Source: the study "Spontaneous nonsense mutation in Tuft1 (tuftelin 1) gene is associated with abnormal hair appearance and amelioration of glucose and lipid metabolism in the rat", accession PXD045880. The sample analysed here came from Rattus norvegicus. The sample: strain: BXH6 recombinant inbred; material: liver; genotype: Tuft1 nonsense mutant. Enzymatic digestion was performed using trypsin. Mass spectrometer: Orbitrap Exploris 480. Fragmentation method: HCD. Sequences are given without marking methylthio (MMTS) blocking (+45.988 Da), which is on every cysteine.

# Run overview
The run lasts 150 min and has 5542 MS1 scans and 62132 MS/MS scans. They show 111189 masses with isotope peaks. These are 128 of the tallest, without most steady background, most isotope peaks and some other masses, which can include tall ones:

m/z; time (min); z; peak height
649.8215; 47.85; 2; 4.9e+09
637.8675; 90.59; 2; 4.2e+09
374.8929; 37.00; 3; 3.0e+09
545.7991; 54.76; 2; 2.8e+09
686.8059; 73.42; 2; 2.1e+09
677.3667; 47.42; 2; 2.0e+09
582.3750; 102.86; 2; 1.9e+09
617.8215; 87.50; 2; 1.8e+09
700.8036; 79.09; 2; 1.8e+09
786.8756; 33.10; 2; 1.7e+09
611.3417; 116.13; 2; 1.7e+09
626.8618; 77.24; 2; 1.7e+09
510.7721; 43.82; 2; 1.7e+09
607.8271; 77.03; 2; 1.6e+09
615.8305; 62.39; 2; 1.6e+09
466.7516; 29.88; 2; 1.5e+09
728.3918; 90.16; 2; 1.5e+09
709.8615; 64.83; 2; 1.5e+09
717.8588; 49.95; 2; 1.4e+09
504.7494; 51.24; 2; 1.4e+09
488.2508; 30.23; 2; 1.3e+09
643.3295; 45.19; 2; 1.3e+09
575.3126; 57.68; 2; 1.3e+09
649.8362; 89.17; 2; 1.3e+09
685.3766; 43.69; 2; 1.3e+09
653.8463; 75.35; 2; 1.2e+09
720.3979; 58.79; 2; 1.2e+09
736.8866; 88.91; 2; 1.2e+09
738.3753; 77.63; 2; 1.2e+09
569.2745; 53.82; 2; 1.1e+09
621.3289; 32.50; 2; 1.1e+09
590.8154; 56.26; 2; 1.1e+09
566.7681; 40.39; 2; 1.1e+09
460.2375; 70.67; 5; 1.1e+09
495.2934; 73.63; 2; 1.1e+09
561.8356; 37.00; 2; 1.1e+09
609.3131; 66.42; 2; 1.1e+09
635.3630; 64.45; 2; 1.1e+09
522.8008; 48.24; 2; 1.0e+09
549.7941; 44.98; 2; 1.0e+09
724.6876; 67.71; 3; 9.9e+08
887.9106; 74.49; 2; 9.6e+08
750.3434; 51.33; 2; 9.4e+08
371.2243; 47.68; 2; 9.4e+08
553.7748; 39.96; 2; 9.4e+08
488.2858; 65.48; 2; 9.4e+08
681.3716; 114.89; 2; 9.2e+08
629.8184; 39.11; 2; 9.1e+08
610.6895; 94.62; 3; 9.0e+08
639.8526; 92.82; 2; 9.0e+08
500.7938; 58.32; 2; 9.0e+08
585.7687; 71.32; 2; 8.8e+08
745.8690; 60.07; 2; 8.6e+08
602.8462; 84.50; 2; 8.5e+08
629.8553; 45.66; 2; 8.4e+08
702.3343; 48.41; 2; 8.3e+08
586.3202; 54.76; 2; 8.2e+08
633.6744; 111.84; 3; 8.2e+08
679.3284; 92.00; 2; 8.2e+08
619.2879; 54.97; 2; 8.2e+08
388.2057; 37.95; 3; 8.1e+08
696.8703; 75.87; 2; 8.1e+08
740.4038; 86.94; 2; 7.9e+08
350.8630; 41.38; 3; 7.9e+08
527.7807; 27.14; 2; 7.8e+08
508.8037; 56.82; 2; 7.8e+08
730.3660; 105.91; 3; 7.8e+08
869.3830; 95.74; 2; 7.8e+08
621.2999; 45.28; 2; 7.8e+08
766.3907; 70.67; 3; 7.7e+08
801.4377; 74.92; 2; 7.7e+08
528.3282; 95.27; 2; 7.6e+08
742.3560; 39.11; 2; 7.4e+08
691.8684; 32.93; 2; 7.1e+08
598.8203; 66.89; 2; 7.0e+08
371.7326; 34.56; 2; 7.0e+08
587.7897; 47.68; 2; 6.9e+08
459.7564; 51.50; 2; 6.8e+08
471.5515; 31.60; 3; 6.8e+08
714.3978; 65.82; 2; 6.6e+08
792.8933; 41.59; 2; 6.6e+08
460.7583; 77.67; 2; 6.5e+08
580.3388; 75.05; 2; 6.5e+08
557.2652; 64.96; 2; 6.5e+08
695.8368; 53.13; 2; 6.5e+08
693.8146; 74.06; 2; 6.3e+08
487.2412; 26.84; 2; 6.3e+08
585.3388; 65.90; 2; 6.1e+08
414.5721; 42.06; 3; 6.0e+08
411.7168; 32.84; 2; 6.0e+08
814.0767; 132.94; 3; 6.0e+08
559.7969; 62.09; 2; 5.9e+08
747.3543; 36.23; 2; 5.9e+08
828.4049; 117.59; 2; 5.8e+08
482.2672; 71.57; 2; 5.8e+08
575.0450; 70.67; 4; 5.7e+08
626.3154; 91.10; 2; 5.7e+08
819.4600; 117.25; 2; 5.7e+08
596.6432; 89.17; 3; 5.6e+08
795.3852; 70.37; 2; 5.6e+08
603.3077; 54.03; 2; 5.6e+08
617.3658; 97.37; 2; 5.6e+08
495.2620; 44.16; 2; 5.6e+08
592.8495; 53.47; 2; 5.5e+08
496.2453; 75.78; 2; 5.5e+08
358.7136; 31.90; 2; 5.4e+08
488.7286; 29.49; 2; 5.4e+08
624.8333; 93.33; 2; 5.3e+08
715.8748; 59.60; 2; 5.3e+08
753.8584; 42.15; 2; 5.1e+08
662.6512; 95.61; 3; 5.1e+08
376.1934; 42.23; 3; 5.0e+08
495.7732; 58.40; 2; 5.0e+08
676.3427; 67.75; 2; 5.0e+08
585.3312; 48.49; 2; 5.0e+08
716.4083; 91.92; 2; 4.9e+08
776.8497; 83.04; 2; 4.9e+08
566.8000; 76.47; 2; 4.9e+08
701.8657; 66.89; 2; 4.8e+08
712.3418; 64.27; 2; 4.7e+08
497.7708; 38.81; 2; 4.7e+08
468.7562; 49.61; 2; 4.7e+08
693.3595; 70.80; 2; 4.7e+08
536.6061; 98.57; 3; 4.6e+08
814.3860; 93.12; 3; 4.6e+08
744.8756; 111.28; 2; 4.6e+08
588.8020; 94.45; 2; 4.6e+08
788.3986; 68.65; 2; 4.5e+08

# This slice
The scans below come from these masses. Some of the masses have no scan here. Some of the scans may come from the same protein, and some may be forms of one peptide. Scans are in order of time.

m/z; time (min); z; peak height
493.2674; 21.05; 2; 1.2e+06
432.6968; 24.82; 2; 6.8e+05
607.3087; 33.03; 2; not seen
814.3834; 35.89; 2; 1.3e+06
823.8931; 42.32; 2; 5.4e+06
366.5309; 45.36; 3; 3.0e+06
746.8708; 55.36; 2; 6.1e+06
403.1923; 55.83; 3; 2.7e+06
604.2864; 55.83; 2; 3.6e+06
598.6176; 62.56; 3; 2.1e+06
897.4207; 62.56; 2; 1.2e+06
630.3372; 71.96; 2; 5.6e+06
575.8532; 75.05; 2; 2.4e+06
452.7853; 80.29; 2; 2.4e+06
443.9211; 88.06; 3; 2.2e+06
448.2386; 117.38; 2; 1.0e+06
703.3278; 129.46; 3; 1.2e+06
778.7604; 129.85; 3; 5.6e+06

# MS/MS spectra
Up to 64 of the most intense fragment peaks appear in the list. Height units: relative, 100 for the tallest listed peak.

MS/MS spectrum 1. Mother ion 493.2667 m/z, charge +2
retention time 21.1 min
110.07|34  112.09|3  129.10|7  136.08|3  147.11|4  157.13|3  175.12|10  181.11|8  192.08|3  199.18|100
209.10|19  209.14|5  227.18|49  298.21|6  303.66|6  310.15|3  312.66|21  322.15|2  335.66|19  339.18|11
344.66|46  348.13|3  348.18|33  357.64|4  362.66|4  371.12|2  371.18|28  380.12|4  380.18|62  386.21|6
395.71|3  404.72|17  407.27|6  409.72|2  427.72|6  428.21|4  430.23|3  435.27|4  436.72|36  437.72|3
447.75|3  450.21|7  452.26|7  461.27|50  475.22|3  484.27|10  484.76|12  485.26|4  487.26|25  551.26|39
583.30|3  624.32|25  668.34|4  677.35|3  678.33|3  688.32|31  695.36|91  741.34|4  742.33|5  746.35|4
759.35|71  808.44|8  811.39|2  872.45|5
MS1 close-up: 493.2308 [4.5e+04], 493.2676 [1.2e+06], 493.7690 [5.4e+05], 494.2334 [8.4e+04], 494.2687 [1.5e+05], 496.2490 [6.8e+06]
Possible peptides:
#1 IIAHTQM[Oxidation]R: 99%
Protein: Large ribosomal subunit protein uL3 (Rpl3, P21531)
Peak identities: 175.12 [y1 +R]; 322.15 [y2 +M[Oxidation]]; 450.21 [y3 +Q]; 551.26 [y4 +T]; 688.32 [y5 +H]; 344.66 [y5^2]; 759.35 [y6 +A]; 380.18 [y6^2]; 872.45 [y7 +I]; 436.72 [y7^2]; 227.18 [b2 +II]; 298.21 [b3 +A]; 435.27 [b4 +H]; 386.21 [y3-CH4SO]; 487.26 [y4-CH4SO]; 624.32 [y5-CH4SO]; 312.66 [y5-CH4SO^2]; 335.66 [y5-H2O^2]; 695.36 [y6-CH4SO]; 741.34 [y6-H2O]; 742.33 [y6-NH3]; 348.18 [y6-CH4SO^2]; 371.18 [y6-H2O^2]; 808.44 [y7-CH4SO]; 404.72 [y7-CH4SO^2]; 427.72 [y7-H2O^2]; 428.21 [y7-NH3^2]; 199.18 [a2]; 407.27 [a4]; 461.27 [parent-CH4SO^2]; 181.11 [int. AH-CO]; 209.10 [int. AH]; 310.15 [int. AHT]; 110.07 [imm. H]; 112.09 [imm. R-NH3]

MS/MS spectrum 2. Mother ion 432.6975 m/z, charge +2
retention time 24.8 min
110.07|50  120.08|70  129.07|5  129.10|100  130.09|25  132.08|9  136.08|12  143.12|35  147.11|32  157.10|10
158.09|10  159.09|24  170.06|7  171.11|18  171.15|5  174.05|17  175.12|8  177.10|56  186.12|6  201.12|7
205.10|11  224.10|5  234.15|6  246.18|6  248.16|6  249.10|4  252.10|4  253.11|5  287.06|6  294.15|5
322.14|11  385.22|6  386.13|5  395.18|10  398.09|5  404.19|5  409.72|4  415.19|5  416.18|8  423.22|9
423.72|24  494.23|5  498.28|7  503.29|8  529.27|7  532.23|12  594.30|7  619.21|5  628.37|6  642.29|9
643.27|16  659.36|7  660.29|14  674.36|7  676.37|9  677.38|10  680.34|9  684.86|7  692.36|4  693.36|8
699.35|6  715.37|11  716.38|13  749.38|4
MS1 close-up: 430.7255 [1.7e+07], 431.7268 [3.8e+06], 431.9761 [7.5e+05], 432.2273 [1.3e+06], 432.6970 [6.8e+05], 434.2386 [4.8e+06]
Possible peptides:
#1 GFQHCVK: 99%
Protein: Lipopolysaccharide-responsive and beige-like anchor protein (Lrba, A0A0G2JYR4)
Peak identities: 147.11 [y1 +K]; 246.18 [y2 +V]; 395.18 [y3 +C]; 532.23 [y4 +H]; 660.29 [y5 +Q]; 404.19 [y6^2 +F]; 205.10 [b2 +GF]; 619.21 [b5 +QHC]; 129.10 [y1-H2O]; 130.09 [y1-NH3]; 643.27 [y5-NH3]; 322.14 [y5-NH3^2]; 177.10 [a2]; 386.13 [int. HCV]; 110.07 [imm. H]; 120.08 [imm. F]

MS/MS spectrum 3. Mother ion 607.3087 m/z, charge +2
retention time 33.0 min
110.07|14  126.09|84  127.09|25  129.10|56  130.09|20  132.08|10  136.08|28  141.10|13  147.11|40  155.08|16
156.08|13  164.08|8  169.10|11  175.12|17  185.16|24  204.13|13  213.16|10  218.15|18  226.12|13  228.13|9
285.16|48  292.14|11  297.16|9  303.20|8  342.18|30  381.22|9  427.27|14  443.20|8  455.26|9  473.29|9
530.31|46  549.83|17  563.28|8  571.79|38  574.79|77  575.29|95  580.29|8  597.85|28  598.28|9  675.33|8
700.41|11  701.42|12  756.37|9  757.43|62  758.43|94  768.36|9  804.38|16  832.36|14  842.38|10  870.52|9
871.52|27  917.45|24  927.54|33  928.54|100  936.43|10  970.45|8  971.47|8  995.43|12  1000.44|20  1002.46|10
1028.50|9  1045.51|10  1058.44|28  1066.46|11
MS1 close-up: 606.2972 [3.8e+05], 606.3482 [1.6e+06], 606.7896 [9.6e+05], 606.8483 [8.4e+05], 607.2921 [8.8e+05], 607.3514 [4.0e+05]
Possible peptides:
#1 APQLEQEDVGK: 99%
Protein: TATA element modulatory factor 1 (Tmf1, A0A0G2JZ48)
Peak identities: 147.11 [y1 +K]; 204.13 [y2 +G]; 303.20 [y3 +V]; 675.33 [y6 +QED]; 804.38 [y7 +E]; 917.45 [y8 +L]; 1045.51 [y9 +Q]; 571.79 [y10^2 +P]; 169.10 [b2 +AP]; 297.16 [b3 +Q]; 129.10 [y1-H2O]; 130.09 [y1-NH3]; 1028.50 [y9-NH3]; 563.28 [y10-NH3^2]; 141.10 [a2]

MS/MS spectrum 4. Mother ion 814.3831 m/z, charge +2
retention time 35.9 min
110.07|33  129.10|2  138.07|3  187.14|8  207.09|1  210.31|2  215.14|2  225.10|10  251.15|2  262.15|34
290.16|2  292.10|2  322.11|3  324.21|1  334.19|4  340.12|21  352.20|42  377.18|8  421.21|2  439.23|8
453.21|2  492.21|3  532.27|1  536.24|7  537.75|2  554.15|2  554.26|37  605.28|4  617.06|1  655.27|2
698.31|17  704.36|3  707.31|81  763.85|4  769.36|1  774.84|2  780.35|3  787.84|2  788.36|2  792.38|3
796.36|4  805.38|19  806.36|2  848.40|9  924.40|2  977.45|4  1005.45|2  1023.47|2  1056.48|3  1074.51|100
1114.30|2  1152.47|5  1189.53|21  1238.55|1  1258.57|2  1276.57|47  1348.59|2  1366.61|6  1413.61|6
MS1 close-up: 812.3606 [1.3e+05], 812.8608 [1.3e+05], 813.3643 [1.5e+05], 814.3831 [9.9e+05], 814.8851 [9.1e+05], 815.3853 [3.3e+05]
Possible peptides:
#1 TLHSDPEGSVIDDSR: 99%
Protein: AH receptor-interacting protein (Aip, Q5FWY5)
Peak identities: 262.15 [y2 +SR]; 377.18 [y3 +D]; 492.21 [y4 +D]; 605.28 [y5 +I]; 704.36 [y6 +V]; 848.40 [y8 +GS]; 977.45 [y9 +E]; 1074.51 [y10 +P]; 537.75 [y10^2]; 1189.53 [y11 +D]; 1276.57 [y12 +S]; 1413.61 [y13 +H]; 707.31 [y13^2]; 763.85 [y14^2 +L]; 215.14 [b2 +TL]; 352.20 [b3 +H]; 439.23 [b4 +S]; 554.26 [b5 +D]; 780.35 [b7 +PE]; 924.40 [b9 +GS]; 1023.47 [b10 +V]; 1366.61 [b13 +IDD]; 1056.48 [y10-H2O]; 1258.57 [y12-H2O]; 698.31 [y13-H2O^2]; 334.19 [b3-H2O]; 421.21 [b4-H2O]; 536.24 [b5-H2O]; 1005.45 [b10-H2O]; 1348.59 [b13-H2O]; 187.14 [a2]; 324.21 [a3]; 805.38 [parent-H2O^2]; 225.10 [int. HS]; 251.15 [int. LH]; 322.11 [int. HSD-H2O]; 340.12 [int. HSD]; 453.21 [int. LHSD]; 110.07 [imm. H]

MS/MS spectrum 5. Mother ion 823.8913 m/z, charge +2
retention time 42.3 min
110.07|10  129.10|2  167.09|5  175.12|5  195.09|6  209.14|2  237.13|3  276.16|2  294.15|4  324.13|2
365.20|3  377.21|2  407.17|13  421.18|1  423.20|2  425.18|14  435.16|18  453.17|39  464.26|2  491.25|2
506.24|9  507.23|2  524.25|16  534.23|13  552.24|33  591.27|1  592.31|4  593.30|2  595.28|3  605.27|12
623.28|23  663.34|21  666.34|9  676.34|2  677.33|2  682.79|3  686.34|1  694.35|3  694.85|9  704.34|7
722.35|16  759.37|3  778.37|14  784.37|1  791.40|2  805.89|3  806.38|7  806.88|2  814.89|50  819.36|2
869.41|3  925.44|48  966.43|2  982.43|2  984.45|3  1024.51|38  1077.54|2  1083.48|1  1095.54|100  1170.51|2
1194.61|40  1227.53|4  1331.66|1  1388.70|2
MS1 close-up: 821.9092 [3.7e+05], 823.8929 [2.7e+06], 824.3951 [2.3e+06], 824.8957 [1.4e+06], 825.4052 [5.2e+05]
Possible peptides:
#1 EEGHVAVFDATNTTR: 99%
Protein: 6-phosphofructo-2-kinase/fructose-2,6-bisphosphatase 1 (Pfkfb1, P07953)
Peak identities: 175.12 [y1 +R]; 276.16 [y2 +T]; 377.21 [y3 +T]; 491.25 [y4 +N]; 592.31 [y5 +T]; 663.34 [y6 +A]; 778.37 [y7 +D]; 925.44 [y8 +F]; 1024.51 [y9 +V]; 1095.54 [y10 +A]; 1194.61 [y11 +V]; 1331.66 [y12 +H]; 666.34 [y12^2]; 1388.70 [y13 +G]; 694.85 [y13^2]; 759.37 [y14^2 +E]; 453.17 [b4]; 552.24 [b5 +V]; 623.28 [b6 +A]; 722.35 [b7 +V]; 869.41 [b8 +F]; 984.45 [b9 +D]; 1077.54 [y10-H2O]; 686.34 [y13-NH3^2]; 435.16 [b4-H2O]; 534.23 [b5-H2O]; 605.27 [b6-H2O]; 704.34 [b7-H2O]; 966.43 [b9-H2O]; 425.18 [a4]; 524.25 [a5]; 595.28 [a6]; 694.35 [a7]; 814.89 [parent-H2O^2]; 167.09 [int. GH-CO]; 195.09 [int. GH]; 209.14 [int. HV-CO]; 237.13 [int. HV]; 294.15 [int. GHV]; 423.20 [int. EGHV]; 110.07 [imm. H]

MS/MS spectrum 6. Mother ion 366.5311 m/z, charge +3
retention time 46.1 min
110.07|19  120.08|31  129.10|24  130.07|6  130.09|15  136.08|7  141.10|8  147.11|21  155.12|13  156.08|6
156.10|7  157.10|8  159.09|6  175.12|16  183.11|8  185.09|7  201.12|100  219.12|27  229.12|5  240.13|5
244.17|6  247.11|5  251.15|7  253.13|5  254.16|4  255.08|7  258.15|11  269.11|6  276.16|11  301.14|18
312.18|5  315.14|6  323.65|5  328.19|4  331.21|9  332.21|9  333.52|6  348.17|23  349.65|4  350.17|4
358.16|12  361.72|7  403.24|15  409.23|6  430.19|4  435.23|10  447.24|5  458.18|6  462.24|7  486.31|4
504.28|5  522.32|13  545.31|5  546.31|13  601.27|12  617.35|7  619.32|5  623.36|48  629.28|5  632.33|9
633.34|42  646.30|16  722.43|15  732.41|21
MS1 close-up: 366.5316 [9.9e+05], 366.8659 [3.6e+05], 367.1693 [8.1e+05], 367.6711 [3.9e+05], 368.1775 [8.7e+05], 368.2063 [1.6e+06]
Possible peptides:
#1 TVFNLGQYR: 35%
#2 something unlisted: 65%
Protein: a variant or close relative of 6-phosphofructo-2-kinase/fructose-2,6-bisphosphatase 1 (Pfkfb1, P07953), if the peptide is right
Peak identities: 175.12 [y1 +R]; 201.12 [b2 +TV]; 462.24 [b4 +FN]; 632.33 [b6 +LG]; 619.32 [y5-NH3]; 183.11 [b2-H2O]; 120.08 [imm. F]; 136.08 [imm. Y]

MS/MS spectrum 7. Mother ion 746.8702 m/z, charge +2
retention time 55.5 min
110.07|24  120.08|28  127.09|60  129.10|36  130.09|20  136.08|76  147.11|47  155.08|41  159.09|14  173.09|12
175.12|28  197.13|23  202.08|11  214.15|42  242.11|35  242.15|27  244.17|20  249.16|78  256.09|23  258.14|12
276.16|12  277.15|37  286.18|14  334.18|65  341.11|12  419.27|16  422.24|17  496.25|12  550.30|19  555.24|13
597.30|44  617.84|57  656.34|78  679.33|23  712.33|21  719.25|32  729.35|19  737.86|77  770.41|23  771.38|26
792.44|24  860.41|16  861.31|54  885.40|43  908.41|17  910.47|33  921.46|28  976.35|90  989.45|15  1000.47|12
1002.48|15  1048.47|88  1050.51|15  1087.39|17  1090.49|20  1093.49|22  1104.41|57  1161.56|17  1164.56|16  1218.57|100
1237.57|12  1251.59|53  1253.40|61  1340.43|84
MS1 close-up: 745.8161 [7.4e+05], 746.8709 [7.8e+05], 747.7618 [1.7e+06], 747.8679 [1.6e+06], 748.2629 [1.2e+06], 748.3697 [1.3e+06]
Possible peptides:
#1 QLSNEELEQFQK: 99%
Protein: Isoleucine--tRNA ligase, cytoplasmic (Iars1, F1LS86)
Peak identities: 147.11 [y1 +K]; 422.24 [y3 +FQ]; 550.30 [y4 +Q]; 679.33 [y5 +E]; 792.44 [y6 +L]; 921.46 [y7 +E]; 1050.51 [y8 +E]; 1164.56 [y9 +N]; 1251.59 [y10 +S]; 242.15 [b2 +QL]; 1218.57 [b10]; 129.10 [y1-H2O]; 130.09 [y1-NH3]; 258.14 [y2-NH3]; 555.24 [b5-NH3]; 214.15 [a2]; 737.86 [parent-H2O^2]; 120.08 [imm. F]
Probably mixed in: GPSCQDCDTGYTR/2 at m/z 747.76, with 155.08 [b2]; 175.12 [y1]; 242.11 [b3]; 276.16 [y2]; 496.25 [y4]; 597.30 [y5]; 712.33 [y6]; 976.35 [y8]; 1104.41 [y9]; 1253.40 [y10]; 1340.43 [y11]

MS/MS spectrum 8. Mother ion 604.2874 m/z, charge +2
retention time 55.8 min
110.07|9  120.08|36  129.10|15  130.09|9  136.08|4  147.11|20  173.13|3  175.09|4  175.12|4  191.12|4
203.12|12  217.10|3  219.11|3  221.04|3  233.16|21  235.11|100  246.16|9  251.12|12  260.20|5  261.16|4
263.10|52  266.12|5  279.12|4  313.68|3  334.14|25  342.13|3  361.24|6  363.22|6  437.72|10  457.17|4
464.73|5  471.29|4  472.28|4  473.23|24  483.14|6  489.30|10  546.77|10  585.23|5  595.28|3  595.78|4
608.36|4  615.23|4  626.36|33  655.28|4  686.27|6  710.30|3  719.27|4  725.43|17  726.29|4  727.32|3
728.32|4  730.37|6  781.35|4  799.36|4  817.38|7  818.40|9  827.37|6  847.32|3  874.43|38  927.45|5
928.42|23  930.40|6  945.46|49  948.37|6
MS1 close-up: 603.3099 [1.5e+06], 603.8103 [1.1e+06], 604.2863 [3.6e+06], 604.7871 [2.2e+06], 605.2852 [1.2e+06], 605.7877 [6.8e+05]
Possible peptides:
#1 DFACVHQTLK: 99%
Protein: Plasma protease C1 inhibitor (Serping1, Q6P734)
Peak identities: 147.11 [y1 +K]; 260.20 [y2 +L]; 361.24 [y3 +T]; 489.30 [y4 +Q]; 626.36 [y5 +H]; 313.68 [y5^2]; 725.43 [y6 +V]; 363.22 [y6^2]; 874.43 [y7 +C]; 437.72 [y7^2]; 945.46 [y8 +A]; 473.23 [y8^2]; 546.77 [y9^2 +F]; 263.10 [b2 +DF]; 334.14 [b3 +A]; 483.14 [b4 +C]; 719.27 [b6 +VH]; 847.32 [b7 +Q]; 948.37 [b8 +T]; 129.10 [y1-H2O]; 130.09 [y1-NH3]; 471.29 [y4-H2O]; 608.36 [y5-H2O]; 927.45 [y8-H2O]; 235.11 [a2]; 595.28 [parent-H2O^2]; 191.12 [int. FA-CO]; 219.11 [int. FA]; 221.04 [int. AC]; 266.12 [int. HQ]; 457.17 [int. ACVH]; 110.07 [imm. H]; 120.08 [imm. F]; 595.78 [parent-H2O^2 isotope]

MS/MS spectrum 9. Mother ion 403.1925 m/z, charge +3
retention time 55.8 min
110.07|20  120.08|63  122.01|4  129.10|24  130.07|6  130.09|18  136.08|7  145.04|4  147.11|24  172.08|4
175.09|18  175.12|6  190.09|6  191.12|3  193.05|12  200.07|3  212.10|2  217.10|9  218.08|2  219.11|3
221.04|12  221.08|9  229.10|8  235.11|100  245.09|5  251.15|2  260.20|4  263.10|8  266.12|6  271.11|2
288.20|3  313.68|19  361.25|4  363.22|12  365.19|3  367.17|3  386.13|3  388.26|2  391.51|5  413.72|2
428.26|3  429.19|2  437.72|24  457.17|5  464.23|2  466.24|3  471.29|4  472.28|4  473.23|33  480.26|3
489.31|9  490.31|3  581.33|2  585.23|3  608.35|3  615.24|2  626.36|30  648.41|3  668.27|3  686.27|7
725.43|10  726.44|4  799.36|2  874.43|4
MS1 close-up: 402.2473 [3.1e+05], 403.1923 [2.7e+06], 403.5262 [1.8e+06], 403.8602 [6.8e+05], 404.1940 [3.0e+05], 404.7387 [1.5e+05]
The same neutral mass as scan 8, in a different charge state and at about the same time. Shared peaks include that scan's y3, y5, y5^2, y6, y6^2, y7, y7^2 and y8^2.
Possible peptides:
#1 DFACVHQTLK: 99%
Protein: Plasma protease C1 inhibitor (Serping1, Q6P734)
Peak identities: 147.11 [y1 +K]; 260.20 [y2 +L]; 361.25 [y3 +T]; 626.36 [y5 +HQ]; 313.68 [y5^2]; 725.43 [y6 +V]; 363.22 [y6^2]; 874.43 [y7 +C]; 437.72 [y7^2]; 473.23 [y8^2 +A]; 263.10 [b2 +DF]; 129.10 [y1-H2O]; 130.09 [y1-NH3]; 471.29 [y4-H2O]; 472.28 [y4-NH3]; 608.35 [y5-H2O]; 464.23 [y8-H2O^2]; 245.09 [b2-H2O]; 235.11 [a2]; 191.12 [int. FA-CO]; 193.05 [int. AC-CO]; 219.11 [int. FA]; 221.04 [int. AC]; 266.12 [int. HQ]; 365.19 [int. VHQ]; 367.17 [int. HQT]; 386.13 [int. CVH]; 466.24 [int. VHQT]; 480.26 [int. HQTL]; 110.07 [imm. H]; 120.08 [imm. F]

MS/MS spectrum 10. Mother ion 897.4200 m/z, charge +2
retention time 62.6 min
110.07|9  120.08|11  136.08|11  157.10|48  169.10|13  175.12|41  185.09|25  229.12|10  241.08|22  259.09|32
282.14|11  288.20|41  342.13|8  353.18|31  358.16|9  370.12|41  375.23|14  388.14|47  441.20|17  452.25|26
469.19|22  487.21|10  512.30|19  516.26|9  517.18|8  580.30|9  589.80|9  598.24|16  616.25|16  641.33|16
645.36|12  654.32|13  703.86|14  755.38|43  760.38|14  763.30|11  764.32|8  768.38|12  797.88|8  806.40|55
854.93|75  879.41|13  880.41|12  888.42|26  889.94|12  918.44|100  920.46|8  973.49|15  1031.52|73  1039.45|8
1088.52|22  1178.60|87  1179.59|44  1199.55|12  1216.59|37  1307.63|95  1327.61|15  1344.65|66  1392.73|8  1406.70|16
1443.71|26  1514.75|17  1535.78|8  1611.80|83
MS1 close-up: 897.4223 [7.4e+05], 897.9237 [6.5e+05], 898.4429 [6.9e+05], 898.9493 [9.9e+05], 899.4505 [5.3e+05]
Possible peptides:
#1 EEEVEFLYNEHTVR: 99%
Protein: Isoleucine--tRNA ligase, cytoplasmic (Iars1, F1LS86)
Peak identities: 175.12 [y1 +R]; 375.23 [y3 +TV]; 512.30 [y4 +H]; 641.33 [y5 +E]; 755.38 [y6 +N]; 918.44 [y7 +Y]; 1031.52 [y8 +L]; 516.26 [y8^2]; 1178.60 [y9 +F]; 589.80 [y9^2]; 1307.63 [y10 +E]; 654.32 [y10^2]; 1406.70 [y11 +V]; 703.86 [y11^2]; 1535.78 [y12 +E]; 768.38 [y12^2]; 259.09 [b2 +EE]; 388.14 [b3 +E]; 487.21 [b4 +V]; 616.25 [b5 +E]; 763.30 [b6 +F]; 1039.45 [b8 +LY]; 241.08 [b2-H2O]; 370.12 [b3-H2O]; 469.19 [b4-H2O]; 598.24 [b5-H2O]; 888.42 [parent-H2O^2]; 229.12 [int. EV]; 110.07 [imm. H]; 120.08 [imm. F]; 136.08 [imm. Y]

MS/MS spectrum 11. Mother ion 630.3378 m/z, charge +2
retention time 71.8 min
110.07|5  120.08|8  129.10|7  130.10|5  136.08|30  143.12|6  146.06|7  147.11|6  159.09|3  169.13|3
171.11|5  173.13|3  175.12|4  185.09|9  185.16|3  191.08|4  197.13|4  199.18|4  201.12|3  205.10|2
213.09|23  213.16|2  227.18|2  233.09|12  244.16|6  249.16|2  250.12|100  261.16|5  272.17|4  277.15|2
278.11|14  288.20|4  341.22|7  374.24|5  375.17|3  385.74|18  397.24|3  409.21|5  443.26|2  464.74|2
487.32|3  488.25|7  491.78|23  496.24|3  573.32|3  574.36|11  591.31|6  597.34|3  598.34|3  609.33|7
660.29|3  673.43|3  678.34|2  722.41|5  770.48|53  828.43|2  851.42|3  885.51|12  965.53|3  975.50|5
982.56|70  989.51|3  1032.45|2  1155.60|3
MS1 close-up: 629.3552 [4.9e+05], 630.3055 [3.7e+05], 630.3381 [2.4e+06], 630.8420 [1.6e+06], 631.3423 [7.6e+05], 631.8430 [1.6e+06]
Possible peptides:
#1 NYPDPVSIINK: 99%
Protein: Isoleucine--tRNA ligase, cytoplasmic (Iars1, F1LS86)
Peak identities: 147.11 [y1 +K]; 261.16 [y2 +N]; 374.24 [y3 +I]; 487.32 [y4 +I]; 574.36 [y5 +S]; 673.43 [y6 +V]; 770.48 [y7 +P]; 385.74 [y7^2]; 885.51 [y8 +D]; 443.26 [y8^2]; 982.56 [y9 +P]; 491.78 [y9^2]; 573.32 [y10^2 +Y]; 278.11 [b2 +NY]; 375.17 [b3 +P]; 129.10 [y1-H2O]; 965.53 [y9-NH3]; 250.12 [a2]; 169.13 [int. PV-CO]; 173.13 [int. SI-CO]; 185.09 [int. PD-CO]; 197.13 [int. PV]; 199.18 [int. II-CO]; 201.12 [int. SI]; 213.09 [int. PD]; 227.18 [int. II]; 341.22 [int. IIN]; 397.24 [int. PVSI]; 409.21 [int. PDPV]; 496.24 [int. PDPVS]; 609.33 [int. PDPVSI]; 136.08 [imm. Y]

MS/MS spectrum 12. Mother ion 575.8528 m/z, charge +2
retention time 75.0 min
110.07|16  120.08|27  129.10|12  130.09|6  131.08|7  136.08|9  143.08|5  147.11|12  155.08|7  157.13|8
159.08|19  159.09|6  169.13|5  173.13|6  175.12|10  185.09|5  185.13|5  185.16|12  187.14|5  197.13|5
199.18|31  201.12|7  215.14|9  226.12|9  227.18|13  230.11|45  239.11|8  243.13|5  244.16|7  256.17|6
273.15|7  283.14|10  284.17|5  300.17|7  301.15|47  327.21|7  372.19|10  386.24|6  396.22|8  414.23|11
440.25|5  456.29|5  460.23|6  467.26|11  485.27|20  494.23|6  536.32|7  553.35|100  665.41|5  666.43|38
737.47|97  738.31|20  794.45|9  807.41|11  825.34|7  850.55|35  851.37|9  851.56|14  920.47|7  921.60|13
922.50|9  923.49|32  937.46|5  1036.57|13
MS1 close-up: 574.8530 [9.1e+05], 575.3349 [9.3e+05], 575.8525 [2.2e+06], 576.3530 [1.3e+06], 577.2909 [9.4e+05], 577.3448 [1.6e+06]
Possible peptides:
#1 SAAAIALPPIAR: 99%
Protein: Lipopolysaccharide-responsive and beige-like anchor protein (Lrba, A0A0G2JYR4)
Peak identities: 175.12 [y1 +R]; 456.29 [y4 +PIA]; 553.35 [y5 +P]; 666.43 [y6 +L]; 737.47 [y7 +A]; 850.55 [y8 +I]; 159.08 [b2 +SA]; 230.11 [b3 +A]; 301.15 [b4 +A]; 414.23 [b5 +I]; 485.27 [b6 +A]; 536.32 [y5-NH3]; 283.14 [b4-H2O]; 396.22 [b5-H2O]; 467.26 [b6-H2O]; 131.08 [a2]; 273.15 [a4]; 386.24 [a5]; 143.08 [int. AA]; 157.13 [int. AI-CO]; 185.13 [int. AI]; 256.17 [int. AAI]

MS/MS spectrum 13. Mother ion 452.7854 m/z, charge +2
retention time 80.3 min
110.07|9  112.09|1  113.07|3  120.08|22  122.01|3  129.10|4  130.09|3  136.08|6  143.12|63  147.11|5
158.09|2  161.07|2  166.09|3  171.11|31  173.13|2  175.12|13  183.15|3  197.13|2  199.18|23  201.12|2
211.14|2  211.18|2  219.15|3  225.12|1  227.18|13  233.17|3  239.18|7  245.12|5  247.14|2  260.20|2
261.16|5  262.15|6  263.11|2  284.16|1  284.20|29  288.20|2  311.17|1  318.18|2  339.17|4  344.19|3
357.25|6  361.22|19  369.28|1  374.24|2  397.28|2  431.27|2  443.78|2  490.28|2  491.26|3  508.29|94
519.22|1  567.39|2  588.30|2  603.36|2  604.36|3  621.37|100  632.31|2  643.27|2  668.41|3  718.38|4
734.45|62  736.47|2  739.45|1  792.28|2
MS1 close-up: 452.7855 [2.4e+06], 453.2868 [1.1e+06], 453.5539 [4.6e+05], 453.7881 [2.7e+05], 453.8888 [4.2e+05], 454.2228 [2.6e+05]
Possible peptides:
#1 GIILFVSR: 95%
Protein: Mitochondrial ribosomal protein S2 (Mrps2, A0ABK0L579)
Peak identities: 175.12 [y1 +R]; 262.15 [y2 +S]; 361.22 [y3 +V]; 508.29 [y4 +F]; 621.37 [y5 +L]; 734.45 [y6 +I]; 171.11 [b2 +GI]; 284.20 [b3 +I]; 397.28 [b4 +L]; 158.09 [y1-NH3]; 245.12 [y2-NH3]; 344.19 [y3-NH3]; 491.26 [y4-NH3]; 603.36 [y5-H2O]; 143.12 [a2]; 369.28 [a4]; 443.78 [parent-H2O^2]; 199.18 [int. II-CO]; 219.15 [int. FV-CO]; 227.18 [int. II]; 233.17 [int. LF-CO]; 247.14 [int. FV]; 261.16 [int. LF]; 374.24 [int. ILF]; 112.09 [imm. R-NH3]; 120.08 [imm. F]

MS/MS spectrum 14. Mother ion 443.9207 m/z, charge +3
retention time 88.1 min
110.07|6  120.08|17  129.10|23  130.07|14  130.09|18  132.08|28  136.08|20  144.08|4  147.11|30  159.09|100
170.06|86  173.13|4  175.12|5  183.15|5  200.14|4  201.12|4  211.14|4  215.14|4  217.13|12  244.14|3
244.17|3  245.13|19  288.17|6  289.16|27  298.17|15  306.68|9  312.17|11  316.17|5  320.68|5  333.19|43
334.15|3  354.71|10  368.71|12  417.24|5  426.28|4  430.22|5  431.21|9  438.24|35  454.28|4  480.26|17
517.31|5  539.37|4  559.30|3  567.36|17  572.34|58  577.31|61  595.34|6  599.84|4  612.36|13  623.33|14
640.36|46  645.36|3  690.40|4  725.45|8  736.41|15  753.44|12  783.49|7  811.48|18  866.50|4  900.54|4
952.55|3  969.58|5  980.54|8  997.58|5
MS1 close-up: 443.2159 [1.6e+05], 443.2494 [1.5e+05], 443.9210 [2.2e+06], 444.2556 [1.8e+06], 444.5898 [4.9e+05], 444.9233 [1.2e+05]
Possible peptides:
#1 WSRPLLPFWK: 99%
Protein: Sterol 26-hydroxylase, mitochondrial (Cyp27a1, P17178)
Peak identities: 147.11 [y1 +K]; 333.19 [y2 +W]; 480.26 [y3 +F]; 577.31 [y4 +P]; 289.16 [y4^2]; 690.40 [y5 +L]; 900.54 [y7 +PL]; 572.34 [y9^2 +SR]; 430.22 [b3 +WSR]; 640.36 [b5 +PL]; 320.68 [b5^2]; 753.44 [b6 +L]; 129.10 [y1-H2O]; 130.09 [y1-NH3]; 316.17 [y2-NH3]; 559.30 [y4-H2O]; 623.33 [b5-NH3]; 312.17 [b5-NH3^2]; 736.41 [b6-NH3]; 368.71 [b6-NH3^2]; 417.24 [b7-NH3^2]; 980.54 [b8-NH3]; 612.36 [a5]; 725.45 [a6]; 438.24 [parent-NH3^3]; 183.15 [int. PL-CO]; 211.14 [int. PL]; 217.13 [int. PF-CO]; 244.14 [int. SR]; 245.13 [int. PF]; 334.15 [int. FW]; 431.21 [int. PFW]; 454.28 [int. SRPL]; 120.08 [imm. F]; 159.09 [imm. W]

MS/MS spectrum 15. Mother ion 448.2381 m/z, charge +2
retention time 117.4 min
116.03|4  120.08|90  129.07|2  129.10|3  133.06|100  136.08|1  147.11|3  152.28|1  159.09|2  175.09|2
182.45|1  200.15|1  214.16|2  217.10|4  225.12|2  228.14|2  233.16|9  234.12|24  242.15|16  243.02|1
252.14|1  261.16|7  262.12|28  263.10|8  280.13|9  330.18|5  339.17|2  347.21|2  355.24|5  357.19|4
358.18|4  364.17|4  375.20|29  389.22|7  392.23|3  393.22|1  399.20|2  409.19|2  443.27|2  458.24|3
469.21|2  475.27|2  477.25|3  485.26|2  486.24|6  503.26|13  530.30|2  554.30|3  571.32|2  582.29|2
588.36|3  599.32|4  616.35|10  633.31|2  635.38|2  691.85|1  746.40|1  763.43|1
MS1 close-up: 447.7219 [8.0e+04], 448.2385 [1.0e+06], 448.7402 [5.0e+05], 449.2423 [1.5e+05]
Possible peptides:
#1 NFLQLFN: 95%
Protein: ATP-binding cassette, subfamily G (WHITE), member 3 (Gbp6, A0A8I6A6V0)
Peak identities: 133.06 [y1 +N]; 280.13 [y2 +F]; 393.22 [y3 +L]; 262.12 [b2 +NF]; 375.20 [b3 +L]; 503.26 [b4 +Q]; 616.35 [b5 +L]; 763.43 [b6 +F]; 116.03 [y1-NH3]; 263.10 [y2-NH3]; 357.19 [b3-H2O]; 358.18 [b3-NH3]; 486.24 [b4-NH3]; 599.32 [b5-NH3]; 746.40 [b6-NH3]; 234.12 [a2]; 347.21 [a3]; 475.27 [a4]; 214.16 [int. LQ-CO]; 233.16 [int. FL-CO]; 242.15 [int. LQ]; 261.16 [int. FL]; 355.24 [int. LQL]; 389.22 [int. FLQ]; 120.08 [imm. F]

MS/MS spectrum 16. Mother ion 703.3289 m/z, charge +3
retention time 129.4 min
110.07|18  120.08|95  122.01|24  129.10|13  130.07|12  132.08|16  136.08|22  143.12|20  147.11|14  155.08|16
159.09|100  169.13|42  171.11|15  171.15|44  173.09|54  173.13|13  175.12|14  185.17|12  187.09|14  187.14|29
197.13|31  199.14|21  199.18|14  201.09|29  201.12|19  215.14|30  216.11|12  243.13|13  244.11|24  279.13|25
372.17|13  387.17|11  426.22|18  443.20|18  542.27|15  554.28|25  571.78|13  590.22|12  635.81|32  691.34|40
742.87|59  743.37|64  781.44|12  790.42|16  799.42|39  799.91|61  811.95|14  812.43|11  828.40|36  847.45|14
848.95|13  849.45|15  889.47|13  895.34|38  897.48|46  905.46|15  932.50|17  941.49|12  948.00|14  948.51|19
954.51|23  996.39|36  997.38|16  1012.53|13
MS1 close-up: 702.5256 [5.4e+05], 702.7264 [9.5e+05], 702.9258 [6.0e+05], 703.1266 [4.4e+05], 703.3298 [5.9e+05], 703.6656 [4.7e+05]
Possible peptides:
#1 GWQAVIETNLTGTFYMCK: 90%
Protein: Peroxisomal trans-2-enoyl-CoA reductase (Pecr, Q9WVK3)
Peak identities: 147.11 [y1 +K]; 590.22 [y4 +YMC]; 895.34 [y7 +GTF]; 996.39 [y8 +T]; 244.11 [b2 +GW]; 372.17 [b3 +Q]; 443.20 [b4 +A]; 542.27 [b5 +V]; 129.10 [y1-H2O]; 216.11 [a2]; 120.08 [imm. F]; 136.08 [imm. Y]; 159.09 [imm. W]

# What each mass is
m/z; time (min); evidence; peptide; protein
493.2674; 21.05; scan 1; IIAHTQM[Oxidation]R; Rpl3
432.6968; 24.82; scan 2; GFQHCVK; Lrba
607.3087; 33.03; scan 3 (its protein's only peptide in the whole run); APQLEQEDVGK; Tmf1 (rests on one peptide)
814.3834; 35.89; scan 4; TLHSDPEGSVIDDSR; Aip
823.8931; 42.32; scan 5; EEGHVAVFDATNTTR; Pfkfb1
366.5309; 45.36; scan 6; TVFNLGQYR (only a guess); a variant or close relative of Pfkfb1, if the peptide is right
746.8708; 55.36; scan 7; QLSNEELEQFQK; Iars1
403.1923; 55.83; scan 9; DFACVHQTLK; Serping1
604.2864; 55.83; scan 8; DFACVHQTLK; Serping1
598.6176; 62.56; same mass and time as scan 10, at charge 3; EEEVEFLYNEHTVR; Iars1
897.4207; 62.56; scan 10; EEEVEFLYNEHTVR; Iars1
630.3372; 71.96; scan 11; NYPDPVSIINK; Iars1
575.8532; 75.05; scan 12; SAAAIALPPIAR; Lrba
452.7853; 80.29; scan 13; GIILFVSR; Mrps2
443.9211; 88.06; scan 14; WSRPLLPFWK; Cyp27a1
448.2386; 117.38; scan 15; NFLQLFN; Gbp6
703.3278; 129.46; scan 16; GWQAVIETNLTGTFYMCK; Pecr
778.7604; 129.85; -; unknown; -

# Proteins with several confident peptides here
- Scans 2 and 12: 2 peptides of Lipopolysaccharide-responsive and beige-like anchor protein (Lrba, A0A0G2JYR4). These scans cover residues 213-224 and 285-291 of its 2883 residues.
- Scans 7, 10 and 11: 3 peptides of Isoleucine--tRNA ligase, cytoplasmic (Iars1, F1LS86). These scans cover residues 607-617, 673-686 and 918-929 of its 1262 residues.